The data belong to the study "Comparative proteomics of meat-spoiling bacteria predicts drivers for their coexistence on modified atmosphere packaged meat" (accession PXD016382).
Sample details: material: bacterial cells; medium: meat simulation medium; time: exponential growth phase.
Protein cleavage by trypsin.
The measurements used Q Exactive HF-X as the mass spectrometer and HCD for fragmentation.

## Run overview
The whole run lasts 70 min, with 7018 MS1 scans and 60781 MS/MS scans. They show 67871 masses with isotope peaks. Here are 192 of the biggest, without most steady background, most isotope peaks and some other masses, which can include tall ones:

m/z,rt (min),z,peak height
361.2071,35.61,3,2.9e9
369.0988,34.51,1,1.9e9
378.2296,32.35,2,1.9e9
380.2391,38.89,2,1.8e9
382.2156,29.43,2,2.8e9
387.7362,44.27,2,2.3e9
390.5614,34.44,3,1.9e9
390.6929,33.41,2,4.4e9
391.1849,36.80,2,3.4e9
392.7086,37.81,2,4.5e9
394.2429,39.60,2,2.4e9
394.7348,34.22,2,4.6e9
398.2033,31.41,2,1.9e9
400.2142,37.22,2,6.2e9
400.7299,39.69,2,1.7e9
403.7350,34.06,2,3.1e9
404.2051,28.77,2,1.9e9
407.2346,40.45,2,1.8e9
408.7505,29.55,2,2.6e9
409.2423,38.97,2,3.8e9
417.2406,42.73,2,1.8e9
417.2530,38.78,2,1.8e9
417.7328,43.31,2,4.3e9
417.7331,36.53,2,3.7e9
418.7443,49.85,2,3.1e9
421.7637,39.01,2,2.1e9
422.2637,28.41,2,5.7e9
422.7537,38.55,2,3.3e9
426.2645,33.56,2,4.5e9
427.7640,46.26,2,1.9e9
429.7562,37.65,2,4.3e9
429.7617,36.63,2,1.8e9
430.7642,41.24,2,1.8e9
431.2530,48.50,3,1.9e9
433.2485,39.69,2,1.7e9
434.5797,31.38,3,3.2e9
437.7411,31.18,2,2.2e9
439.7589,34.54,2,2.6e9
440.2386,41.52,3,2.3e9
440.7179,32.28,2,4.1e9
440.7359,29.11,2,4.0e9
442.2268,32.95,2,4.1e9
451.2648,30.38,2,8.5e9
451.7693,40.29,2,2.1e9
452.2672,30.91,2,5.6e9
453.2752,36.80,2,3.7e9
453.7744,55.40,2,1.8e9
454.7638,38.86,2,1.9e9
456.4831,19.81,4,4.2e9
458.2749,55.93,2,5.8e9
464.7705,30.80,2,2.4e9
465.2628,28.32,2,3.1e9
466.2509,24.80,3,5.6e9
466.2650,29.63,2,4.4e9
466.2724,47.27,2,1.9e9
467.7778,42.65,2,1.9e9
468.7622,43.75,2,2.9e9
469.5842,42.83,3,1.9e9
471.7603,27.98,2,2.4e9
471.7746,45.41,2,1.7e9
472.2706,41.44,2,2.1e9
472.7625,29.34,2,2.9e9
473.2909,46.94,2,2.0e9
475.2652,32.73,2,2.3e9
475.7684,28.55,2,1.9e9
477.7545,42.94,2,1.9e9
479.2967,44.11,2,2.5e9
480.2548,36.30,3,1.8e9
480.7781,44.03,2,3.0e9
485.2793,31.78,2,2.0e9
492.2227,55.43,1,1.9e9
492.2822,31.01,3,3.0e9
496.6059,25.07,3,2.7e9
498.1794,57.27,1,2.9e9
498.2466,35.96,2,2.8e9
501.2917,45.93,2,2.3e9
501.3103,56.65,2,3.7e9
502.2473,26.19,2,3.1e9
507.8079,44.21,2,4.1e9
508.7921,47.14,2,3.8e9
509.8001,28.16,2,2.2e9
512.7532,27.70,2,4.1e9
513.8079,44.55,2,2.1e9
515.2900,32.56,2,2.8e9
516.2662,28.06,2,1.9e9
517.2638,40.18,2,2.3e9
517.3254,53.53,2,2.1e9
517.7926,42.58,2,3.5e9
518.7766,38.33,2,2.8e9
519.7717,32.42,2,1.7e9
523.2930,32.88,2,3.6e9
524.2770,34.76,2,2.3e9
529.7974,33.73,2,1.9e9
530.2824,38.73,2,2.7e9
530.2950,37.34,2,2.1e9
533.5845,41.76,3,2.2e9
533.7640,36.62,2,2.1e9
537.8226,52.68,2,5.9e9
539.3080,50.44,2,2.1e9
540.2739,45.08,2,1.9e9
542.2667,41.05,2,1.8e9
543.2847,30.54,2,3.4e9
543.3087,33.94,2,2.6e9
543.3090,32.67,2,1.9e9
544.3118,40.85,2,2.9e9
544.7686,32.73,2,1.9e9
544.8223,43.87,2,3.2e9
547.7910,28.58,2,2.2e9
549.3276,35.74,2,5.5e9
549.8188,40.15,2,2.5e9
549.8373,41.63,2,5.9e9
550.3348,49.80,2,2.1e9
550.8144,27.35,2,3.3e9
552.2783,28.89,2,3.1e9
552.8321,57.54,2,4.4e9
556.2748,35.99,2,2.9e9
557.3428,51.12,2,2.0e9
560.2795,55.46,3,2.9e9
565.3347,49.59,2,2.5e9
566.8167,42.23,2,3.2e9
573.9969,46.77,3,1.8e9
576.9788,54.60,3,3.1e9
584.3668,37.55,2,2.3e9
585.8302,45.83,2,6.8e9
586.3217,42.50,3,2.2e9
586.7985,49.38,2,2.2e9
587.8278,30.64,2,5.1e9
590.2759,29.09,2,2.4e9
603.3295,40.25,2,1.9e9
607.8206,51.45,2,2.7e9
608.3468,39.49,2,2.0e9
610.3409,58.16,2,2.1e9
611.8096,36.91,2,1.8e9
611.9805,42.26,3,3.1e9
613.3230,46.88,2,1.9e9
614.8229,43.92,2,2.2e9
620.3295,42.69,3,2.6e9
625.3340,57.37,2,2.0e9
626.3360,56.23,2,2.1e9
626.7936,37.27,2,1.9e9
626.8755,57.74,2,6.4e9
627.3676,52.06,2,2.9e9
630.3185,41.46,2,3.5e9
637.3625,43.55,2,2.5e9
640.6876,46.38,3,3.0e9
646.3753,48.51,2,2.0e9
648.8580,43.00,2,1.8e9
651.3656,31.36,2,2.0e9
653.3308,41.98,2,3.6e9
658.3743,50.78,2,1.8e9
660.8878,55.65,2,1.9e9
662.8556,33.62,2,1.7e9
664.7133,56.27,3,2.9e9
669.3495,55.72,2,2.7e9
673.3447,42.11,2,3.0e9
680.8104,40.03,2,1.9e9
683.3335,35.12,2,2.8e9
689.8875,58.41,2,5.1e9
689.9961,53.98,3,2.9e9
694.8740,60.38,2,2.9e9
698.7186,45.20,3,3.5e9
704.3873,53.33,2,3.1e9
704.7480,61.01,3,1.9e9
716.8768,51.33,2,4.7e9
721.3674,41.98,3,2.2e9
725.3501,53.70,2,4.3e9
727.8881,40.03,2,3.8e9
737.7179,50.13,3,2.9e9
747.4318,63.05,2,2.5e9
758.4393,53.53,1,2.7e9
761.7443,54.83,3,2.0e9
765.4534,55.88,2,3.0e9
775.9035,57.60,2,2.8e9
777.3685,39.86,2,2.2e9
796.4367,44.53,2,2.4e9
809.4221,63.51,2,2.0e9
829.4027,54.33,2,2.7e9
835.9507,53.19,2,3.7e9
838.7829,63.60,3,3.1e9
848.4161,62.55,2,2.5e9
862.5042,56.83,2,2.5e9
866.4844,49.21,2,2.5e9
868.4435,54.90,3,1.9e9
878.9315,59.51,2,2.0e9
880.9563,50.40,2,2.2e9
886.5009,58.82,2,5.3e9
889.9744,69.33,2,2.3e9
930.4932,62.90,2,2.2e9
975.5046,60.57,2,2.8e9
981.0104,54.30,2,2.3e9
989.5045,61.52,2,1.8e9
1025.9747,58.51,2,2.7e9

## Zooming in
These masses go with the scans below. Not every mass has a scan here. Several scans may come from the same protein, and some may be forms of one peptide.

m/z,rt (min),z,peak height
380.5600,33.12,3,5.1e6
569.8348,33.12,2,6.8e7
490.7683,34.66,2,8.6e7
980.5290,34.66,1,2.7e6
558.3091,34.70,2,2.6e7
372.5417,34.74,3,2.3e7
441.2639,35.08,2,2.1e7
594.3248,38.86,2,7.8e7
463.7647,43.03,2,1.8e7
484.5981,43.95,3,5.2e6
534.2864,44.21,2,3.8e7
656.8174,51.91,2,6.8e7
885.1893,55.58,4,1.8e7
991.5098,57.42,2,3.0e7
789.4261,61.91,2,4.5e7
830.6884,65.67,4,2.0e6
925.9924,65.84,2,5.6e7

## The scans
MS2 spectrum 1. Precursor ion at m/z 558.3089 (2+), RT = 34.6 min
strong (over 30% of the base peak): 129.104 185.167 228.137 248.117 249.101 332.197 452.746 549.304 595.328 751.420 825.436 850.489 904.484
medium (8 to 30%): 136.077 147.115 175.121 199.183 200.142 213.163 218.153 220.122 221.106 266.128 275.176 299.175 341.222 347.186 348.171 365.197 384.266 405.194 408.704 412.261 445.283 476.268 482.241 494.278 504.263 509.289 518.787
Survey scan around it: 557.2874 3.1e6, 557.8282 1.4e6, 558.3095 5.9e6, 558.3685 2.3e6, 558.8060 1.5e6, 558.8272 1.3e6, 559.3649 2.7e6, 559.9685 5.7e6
Matched peaks: y1 = 175.121, y4 = 482.241, y5 = 595.328, y7 = 751.420, y8 = 850.489, y9^2 = 494.278, b2 = 266.128, b3 = 365.197, b2-H2O = 248.117, b2-NH3 = 249.101, b3-H2O = 347.186, b3-NH3 = 348.171, b4-NH3 = 405.194, b5-NH3 = 504.263, parent-H2O^2 = 549.304, internal-VL-CO = 185.167, internal-VL = 213.163, Y immonium = 136.077
Best candidate: QHVGVLGYSR
Probability correct: 99%
Source protein: Phosphoenolpyruvate carboxylase (ppcA, A0AB35G241)

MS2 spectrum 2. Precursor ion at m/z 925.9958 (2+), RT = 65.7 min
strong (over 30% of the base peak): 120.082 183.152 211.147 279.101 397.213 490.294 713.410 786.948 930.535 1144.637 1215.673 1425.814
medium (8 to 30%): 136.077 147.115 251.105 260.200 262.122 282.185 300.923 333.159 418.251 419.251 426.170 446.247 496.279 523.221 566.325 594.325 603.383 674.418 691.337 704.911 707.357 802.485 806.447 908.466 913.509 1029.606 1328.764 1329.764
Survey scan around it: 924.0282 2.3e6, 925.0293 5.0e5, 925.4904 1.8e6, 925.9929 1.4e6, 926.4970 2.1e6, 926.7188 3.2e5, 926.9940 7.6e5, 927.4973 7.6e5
Matched peaks: y1 = 147.115, y2 = 260.200, y4 = 490.294, y5 = 603.383, y6 = 674.418, y7 = 802.485, y8 = 930.535, y9 = 1029.606, y10 = 1144.637, y11 = 1215.673, y12 = 1328.764, y13 = 1425.814, y13^2 = 713.410, y14^2 = 786.948, b2 = 279.101, b3 = 426.170, b4 = 523.221, y8-NH3 = 913.509, a2 = 251.105, internal-PL-CO = 183.152, internal-PL = 211.147, internal-PLA = 282.185, internal-PLAD = 397.213, internal-PLADV = 496.279, F immonium = 120.082, Y immonium = 136.077, y12 M+1 = 1329.764
Best candidate: YDFPLADVQQAITELK
Probability correct: 99%
Source protein: Phosphoenolpyruvate carboxylase (ppcA, A0AB35G241)

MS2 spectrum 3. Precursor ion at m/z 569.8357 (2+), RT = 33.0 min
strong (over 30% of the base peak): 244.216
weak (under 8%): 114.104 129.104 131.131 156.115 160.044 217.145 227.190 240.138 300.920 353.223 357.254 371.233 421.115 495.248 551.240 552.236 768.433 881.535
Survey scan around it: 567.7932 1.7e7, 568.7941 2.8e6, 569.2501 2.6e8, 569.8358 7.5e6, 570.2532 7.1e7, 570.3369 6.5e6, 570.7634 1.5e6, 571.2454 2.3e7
Matched peaks: y3 = 357.254, y7 = 768.433, b3 = 371.233, b2-H2O = 240.138, b3-H2O = 353.223
Best candidate: EKLPNAEPLK
Probability correct: 40%
Source protein: Phosphoenolpyruvate carboxylase (ppcA, A0AB35G241), if the peptide is right

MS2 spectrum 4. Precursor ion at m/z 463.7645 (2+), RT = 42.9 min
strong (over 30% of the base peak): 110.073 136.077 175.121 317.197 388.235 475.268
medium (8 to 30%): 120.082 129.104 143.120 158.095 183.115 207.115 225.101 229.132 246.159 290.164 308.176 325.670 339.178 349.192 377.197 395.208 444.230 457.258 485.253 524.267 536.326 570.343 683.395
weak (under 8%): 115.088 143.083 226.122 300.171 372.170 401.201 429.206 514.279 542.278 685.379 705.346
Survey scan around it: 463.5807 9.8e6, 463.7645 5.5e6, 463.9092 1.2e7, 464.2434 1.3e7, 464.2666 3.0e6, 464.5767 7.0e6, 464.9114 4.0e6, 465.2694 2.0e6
Matched peaks: y1 = 175.121, y4 = 536.326, y5 = 683.395, y1-NH3 = 158.095, b2-H2O = 226.122, F immonium = 120.082
Best candidate: DKFLTFR
Probability correct: 90%
Source protein: Phosphoenolpyruvate carboxylase (ppcA, A0AB35G241)

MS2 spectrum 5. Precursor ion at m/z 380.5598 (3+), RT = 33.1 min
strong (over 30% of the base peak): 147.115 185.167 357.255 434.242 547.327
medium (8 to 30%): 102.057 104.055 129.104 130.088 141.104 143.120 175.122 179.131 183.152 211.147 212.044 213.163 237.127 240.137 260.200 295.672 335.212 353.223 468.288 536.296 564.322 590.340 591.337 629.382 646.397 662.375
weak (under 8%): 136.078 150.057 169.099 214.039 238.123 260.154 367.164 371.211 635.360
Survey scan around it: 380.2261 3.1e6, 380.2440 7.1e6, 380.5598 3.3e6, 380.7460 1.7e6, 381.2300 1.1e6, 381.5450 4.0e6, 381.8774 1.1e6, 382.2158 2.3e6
Matched peaks: y1 = 147.115, y2 = 260.200, y3 = 357.255, y3^2 = 179.131, b4 = 468.288, y1-H2O = 129.104, y1-NH3 = 130.088, b2-H2O = 240.137, b3-H2O = 353.223, b5-H2O = 564.322, b6-H2O = 635.360, a1 = 102.057
Best candidate: EKLPNAEPLK with an M+1 precursor
Probability correct: 90%
Source protein: Phosphoenolpyruvate carboxylase (ppcA, A0AB35G241)

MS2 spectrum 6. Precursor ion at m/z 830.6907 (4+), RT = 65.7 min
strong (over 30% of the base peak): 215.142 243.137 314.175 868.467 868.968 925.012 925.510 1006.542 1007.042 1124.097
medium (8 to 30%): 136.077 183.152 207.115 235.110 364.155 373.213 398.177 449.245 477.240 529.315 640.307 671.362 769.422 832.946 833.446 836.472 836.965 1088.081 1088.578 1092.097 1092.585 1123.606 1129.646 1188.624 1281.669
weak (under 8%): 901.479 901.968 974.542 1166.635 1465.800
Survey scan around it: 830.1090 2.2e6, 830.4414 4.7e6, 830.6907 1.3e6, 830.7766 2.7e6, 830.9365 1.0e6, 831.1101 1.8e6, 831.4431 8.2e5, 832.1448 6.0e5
Matched peaks: none
Best candidate: no confident match

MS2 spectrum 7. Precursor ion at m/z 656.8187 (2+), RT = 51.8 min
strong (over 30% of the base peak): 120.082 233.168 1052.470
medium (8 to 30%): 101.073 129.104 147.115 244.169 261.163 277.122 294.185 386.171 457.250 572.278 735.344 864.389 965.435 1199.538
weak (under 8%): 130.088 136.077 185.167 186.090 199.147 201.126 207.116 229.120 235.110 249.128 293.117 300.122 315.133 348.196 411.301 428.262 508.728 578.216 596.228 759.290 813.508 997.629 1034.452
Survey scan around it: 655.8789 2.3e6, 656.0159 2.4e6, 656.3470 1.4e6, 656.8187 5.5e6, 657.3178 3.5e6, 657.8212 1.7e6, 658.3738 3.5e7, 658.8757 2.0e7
Matched peaks: y1 = 147.115, y2 = 294.185, y3 = 457.250, y4 = 572.278, y5 = 735.344, y6 = 864.389, y7 = 965.435, y8 = 1052.470, y9 = 1199.538, b2 = 261.163, b3 = 348.196, y1-H2O = 129.104, y1-NH3 = 130.088, y8-H2O = 1034.452, a2 = 233.168, internal-FS-CO = 207.116, internal-FS = 235.110, internal-EY = 293.117, F immonium = 120.082, Y immonium = 136.077
Best candidate: LFSTEYDYFK
Probability correct: 99%
Source protein: Phosphoenolpyruvate carboxylase (ppcA, A0AB35G241)

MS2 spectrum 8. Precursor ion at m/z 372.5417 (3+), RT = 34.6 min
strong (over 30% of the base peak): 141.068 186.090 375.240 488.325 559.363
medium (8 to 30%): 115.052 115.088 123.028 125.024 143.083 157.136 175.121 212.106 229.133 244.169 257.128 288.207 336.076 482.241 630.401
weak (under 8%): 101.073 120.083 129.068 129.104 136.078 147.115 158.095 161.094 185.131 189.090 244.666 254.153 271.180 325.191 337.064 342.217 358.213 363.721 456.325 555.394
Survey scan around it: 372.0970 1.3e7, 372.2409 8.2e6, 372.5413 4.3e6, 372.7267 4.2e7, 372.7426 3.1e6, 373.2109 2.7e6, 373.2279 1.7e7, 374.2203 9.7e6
Matched peaks: y1 = 175.121, y4 = 482.241, y1-NH3 = 158.095, a1 = 101.073, Y immonium = 136.078
Best candidate: QHVGVLGYSR
Probability correct: 60%
Source protein: Phosphoenolpyruvate carboxylase (ppcA, A0AB35G241), if the peptide is right

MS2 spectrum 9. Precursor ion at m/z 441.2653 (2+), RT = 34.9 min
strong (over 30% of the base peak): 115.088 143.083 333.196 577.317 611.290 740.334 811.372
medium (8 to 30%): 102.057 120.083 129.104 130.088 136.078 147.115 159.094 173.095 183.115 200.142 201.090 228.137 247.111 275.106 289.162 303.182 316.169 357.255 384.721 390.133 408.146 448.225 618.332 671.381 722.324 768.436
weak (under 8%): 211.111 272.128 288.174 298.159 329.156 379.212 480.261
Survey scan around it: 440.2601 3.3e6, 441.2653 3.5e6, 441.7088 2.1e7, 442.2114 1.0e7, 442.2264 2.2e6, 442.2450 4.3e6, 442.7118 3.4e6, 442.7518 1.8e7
Matched peaks: y1 = 147.115, y3 = 357.255, y6 = 671.381, y7 = 768.436, y7^2 = 384.721, y1-H2O = 129.104, y1-NH3 = 130.088, E immonium = 102.057
Best candidate: LPNAEPLK
Probability correct: 90%
Source protein: Phosphoenolpyruvate carboxylase (ppcA, A0AB35G241)

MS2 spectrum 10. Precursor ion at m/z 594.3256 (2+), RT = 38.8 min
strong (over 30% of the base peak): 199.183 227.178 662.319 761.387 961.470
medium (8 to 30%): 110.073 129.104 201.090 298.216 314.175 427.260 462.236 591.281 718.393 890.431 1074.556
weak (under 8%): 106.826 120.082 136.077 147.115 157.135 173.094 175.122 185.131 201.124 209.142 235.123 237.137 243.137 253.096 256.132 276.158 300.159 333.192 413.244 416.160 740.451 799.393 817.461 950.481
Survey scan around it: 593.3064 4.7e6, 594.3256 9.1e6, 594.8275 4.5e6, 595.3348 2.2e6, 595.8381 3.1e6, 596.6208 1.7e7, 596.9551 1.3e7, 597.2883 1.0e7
Matched peaks: y1 = 175.122, y3 = 333.192, y4 = 462.236, y5 = 591.281, y6 = 662.319, y7 = 761.387, y8 = 890.431, y9 = 961.470, y10 = 1074.556, b2 = 227.178, b3 = 298.216, b4 = 427.260, a2 = 199.183, internal-LA-CO = 157.135, internal-AE-CO = 173.094, internal-LA = 185.131, internal-AE = 201.090, internal-AEV = 300.159, internal-LAE = 314.175, internal-LAEV = 413.244
Best candidate: ILAEVAEESAR
Probability correct: 99%
Source protein: Phosphoenolpyruvate carboxylase (ppcA, A0AB35G241)

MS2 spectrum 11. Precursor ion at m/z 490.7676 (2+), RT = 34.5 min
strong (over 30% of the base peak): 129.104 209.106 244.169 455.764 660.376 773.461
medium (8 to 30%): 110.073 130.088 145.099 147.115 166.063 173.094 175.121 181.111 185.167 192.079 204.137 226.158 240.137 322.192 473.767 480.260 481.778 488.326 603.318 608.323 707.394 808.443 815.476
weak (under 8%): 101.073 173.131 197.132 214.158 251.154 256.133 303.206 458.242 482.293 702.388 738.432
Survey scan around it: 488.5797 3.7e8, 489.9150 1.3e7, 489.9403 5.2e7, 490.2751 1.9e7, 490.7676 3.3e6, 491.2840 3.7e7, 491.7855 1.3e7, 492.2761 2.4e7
Matched peaks: y1 = 175.121, y2 = 322.192, y4 = 480.260, y5 = 608.323, y6 = 707.394, y7 = 808.443, b2 = 173.094, b3-H2O = 256.133, a2 = 145.099, Q immonium = 101.073
Best candidate: TATVQSAFR
Probability correct: 99%
Source protein: Phosphoenolpyruvate carboxylase (ppcA, A0AB35G241)
Another precursor seems to contribute: TKNNPVLVGDAGVGK/3 at m/z 490.28, with y1 = 147.115, y2 = 204.137, y3 = 303.206, b4 = 458.242, y7 = 603.318, y8 = 702.388, y9 = 815.476

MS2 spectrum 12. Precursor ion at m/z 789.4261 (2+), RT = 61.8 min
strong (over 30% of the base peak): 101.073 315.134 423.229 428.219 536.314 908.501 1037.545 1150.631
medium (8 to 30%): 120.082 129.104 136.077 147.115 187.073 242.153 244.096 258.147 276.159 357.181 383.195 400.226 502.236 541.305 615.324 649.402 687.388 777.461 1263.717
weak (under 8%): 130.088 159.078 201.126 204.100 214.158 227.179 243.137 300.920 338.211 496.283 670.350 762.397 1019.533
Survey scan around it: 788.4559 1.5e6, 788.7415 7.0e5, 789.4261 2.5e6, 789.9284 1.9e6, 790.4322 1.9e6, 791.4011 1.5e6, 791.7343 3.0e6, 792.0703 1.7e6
Matched peaks: y1 = 147.115, y2 = 276.159, y3 = 423.229, y4 = 536.314, y5 = 649.402, y6 = 777.461, y7 = 908.501, y8 = 1037.545, y9 = 1150.631, y10 = 1263.717, b2 = 187.073, b3 = 315.134, b4 = 428.219, b5 = 541.305, b6 = 670.350, y1-H2O = 129.104, y1-NH3 = 130.088, y2-H2O = 258.147, y8-H2O = 1019.533, y11-H2O^2 = 687.388, a2 = 159.078, a4 = 400.226, internal-QL-CO = 214.158, internal-LL = 227.179, internal-QL = 242.153, internal-LE = 243.137, internal-DQ = 244.096, internal-DQL = 357.181, internal-LEMQ = 502.236, Q immonium = 101.073, F immonium = 120.082
Best candidate: ADQLLEMQILFEK
Probability correct: 99%
Source protein: Phosphoenolpyruvate carboxylase (ppcA, A0AB35G241)

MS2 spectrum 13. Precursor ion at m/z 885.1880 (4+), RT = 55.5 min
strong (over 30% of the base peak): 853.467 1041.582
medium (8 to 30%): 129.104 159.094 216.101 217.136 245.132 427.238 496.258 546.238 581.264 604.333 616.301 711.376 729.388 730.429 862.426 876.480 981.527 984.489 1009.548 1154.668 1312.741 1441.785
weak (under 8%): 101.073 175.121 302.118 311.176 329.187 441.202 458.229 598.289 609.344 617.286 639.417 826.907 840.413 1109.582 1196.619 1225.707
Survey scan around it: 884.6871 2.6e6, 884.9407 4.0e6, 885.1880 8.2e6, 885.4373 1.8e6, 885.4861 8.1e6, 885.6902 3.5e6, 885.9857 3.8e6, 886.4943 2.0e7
Matched peaks: y1 = 175.121, y4 = 496.258, y5 = 609.344, y7 = 853.467, y7^2 = 427.238, y8 = 981.527, y9 = 1109.582, y10 = 1196.619, b8 = 876.480, b15^2 = 826.907, b16^2 = 862.426, b18^2 = 984.489, internal-SQ = 216.101, internal-FP-CO = 217.136, internal-FP = 245.132, internal-WD = 302.118, internal-PFWD = 546.238, Q immonium = 101.073, W immonium = 159.094
Best candidate: KFPTIMGTQHPDNANAPFWDASQQPFISAYR with an M+2 precursor
Probability correct: 90%
Source protein: Phosphoenolpyruvate carboxylase (ppcA, A0AB35G241)

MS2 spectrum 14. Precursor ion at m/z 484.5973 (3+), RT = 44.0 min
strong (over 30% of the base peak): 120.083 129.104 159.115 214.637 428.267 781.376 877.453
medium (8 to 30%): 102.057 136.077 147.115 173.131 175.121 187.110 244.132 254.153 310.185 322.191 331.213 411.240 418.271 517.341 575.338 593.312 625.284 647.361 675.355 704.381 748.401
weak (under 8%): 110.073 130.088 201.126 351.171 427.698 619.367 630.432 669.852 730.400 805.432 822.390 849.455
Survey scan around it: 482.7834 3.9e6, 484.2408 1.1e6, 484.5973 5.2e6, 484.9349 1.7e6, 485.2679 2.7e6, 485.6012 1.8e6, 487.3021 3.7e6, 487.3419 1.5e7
Matched peaks: y1 = 175.121, y3 = 331.213, y4 = 428.267, y4^2 = 214.637, y5 = 575.338, y6 = 704.381, y7 = 805.432, y11^2 = 669.852, b5 = 647.361, b6 = 748.401, b7 = 877.453, y4-NH3 = 411.240, b6-H2O = 730.400, a2 = 201.126, a5 = 619.367, a7 = 849.455, internal-PGV = 254.153, E immonium = 102.057, F immonium = 120.083, Y immonium = 136.077
Best candidate: IDRYVTEFPGVR
Probability correct: 99%
Source protein: Phosphoenolpyruvate carboxylase (ppcA, A0AB35G241)
Another precursor seems to contribute: KFAGVGDM[Oxidation]IVATVK/3 at m/z 484.61, with y1 = 147.115, y4 = 418.271, y5 = 517.341, b7 = 675.355, b8 = 822.390

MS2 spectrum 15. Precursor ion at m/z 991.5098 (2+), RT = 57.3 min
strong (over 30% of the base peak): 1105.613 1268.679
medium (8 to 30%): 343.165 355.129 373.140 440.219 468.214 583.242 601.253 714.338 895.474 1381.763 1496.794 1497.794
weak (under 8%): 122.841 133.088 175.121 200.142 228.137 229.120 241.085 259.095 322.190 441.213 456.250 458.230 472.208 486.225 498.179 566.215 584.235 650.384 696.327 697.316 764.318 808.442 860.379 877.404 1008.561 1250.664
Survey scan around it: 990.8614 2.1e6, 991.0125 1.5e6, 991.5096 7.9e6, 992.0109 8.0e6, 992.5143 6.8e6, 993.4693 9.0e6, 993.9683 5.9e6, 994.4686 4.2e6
Matched peaks: y1 = 175.121, y2 = 322.190, y8 = 808.442, y9 = 895.474, y10 = 1008.561, y11 = 1105.613, y12 = 1268.679, y13 = 1381.763, y14 = 1496.794, b2 = 259.095, b3 = 373.140, b4 = 486.225, b5 = 601.253, b6 = 714.338, b7 = 877.404, y12-H2O = 1250.664, b2-H2O = 241.085, b3-H2O = 355.129, b4-H2O = 468.214, b5-H2O = 583.242, b6-H2O = 696.327, b6-NH3 = 697.316, b7-NH3 = 860.379, a4 = 458.230, internal-NI-CO = 200.142, internal-NI = 228.137, internal-ID = 229.120, internal-NID = 343.165, internal-NIDI = 456.250, internal-ENID = 472.208, y14 M+1 = 1497.794
Best candidate: EENIDIYPISGTGSAIFR
Probability correct: 99%
Source protein: Phosphoenolpyruvate carboxylase (ppcA, A0AB35G241)

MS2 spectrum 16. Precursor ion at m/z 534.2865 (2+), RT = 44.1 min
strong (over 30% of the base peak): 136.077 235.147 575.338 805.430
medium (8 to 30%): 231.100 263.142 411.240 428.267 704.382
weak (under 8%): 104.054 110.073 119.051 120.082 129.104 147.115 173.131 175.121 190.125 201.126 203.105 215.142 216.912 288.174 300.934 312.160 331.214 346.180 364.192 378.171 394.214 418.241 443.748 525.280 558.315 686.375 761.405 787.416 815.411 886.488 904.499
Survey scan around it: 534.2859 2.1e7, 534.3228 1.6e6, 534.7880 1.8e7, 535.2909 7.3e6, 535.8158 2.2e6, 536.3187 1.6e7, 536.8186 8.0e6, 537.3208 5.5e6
Compared with scan 14, the neutral mass is about 384.21 Da lighter. Recurring here: that scan's y1, y3, y4, y5, y6 and y7. Moved by the same mass: that scan's b5 to 263.142 (b2 here), b6 to 364.192 (b3 here).
Matched peaks: y1 = 175.121, y3 = 331.214, y4 = 428.267, y5 = 575.338, y5^2 = 288.174, y6 = 704.382, y7 = 805.430, y8 = 904.499, b2 = 263.142, b3 = 364.192, y4-NH3 = 411.240, y5-NH3 = 558.315, y6-H2O = 686.375, y7-H2O = 787.416, y7-H2O^2 = 394.214, y8-H2O = 886.488, y8-H2O^2 = 443.748, b3-H2O = 346.180, a2 = 235.147, parent-H2O^2 = 525.280, internal-VT-CO = 173.131, internal-VT = 201.126, internal-TE-CO = 203.105, internal-TE = 231.100, internal-TEF = 378.171, F immonium = 120.082, Y immonium = 136.077
Best candidate: YVTEFPGVR
Probability correct: 99%
Source protein: Phosphoenolpyruvate carboxylase (ppcA, A0AB35G241)

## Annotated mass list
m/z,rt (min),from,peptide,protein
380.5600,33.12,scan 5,EKLPNAEPLK with an M+1 precursor,ppcA
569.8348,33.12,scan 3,EKLPNAEPLK (only a guess),"ppcA, if the peptide is right"
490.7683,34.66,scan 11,TATVQSAFR,ppcA
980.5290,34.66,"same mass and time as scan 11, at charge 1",TATVQSAFR,ppcA
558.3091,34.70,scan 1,QHVGVLGYSR,ppcA
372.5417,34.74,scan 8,QHVGVLGYSR (uncertain),"ppcA, if the peptide is right"
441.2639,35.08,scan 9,LPNAEPLK,ppcA
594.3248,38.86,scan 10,ILAEVAEESAR,ppcA
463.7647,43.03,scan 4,DKFLTFR,ppcA
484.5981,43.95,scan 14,IDRYVTEFPGVR,ppcA
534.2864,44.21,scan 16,YVTEFPGVR,ppcA
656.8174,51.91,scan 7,LFSTEYDYFK,ppcA
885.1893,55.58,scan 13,KFPTIMGTQHPDNANAPFWDASQQPFISAYR with an M+2 precursor,ppcA
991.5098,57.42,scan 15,EENIDIYPISGTGSAIFR,ppcA
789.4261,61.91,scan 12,ADQLLEMQILFEK,ppcA
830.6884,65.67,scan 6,unassigned,-
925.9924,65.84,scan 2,YDFPLADVQQAITELK,ppcA

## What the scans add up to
- Scans 1, 2, 4, 5, 7, 9, 10, 11, 12, 13, 14, 15 and 16: 13 peptides of Phosphoenolpyruvate carboxylase (ppcA, A0AB35G241). These scans cover residues 5-35, 69-78, 85-91, 138-150, 241-258, 266-312, 320-330 and 358-367 of its 505 residues. Scans 3 and 8 may belong here too.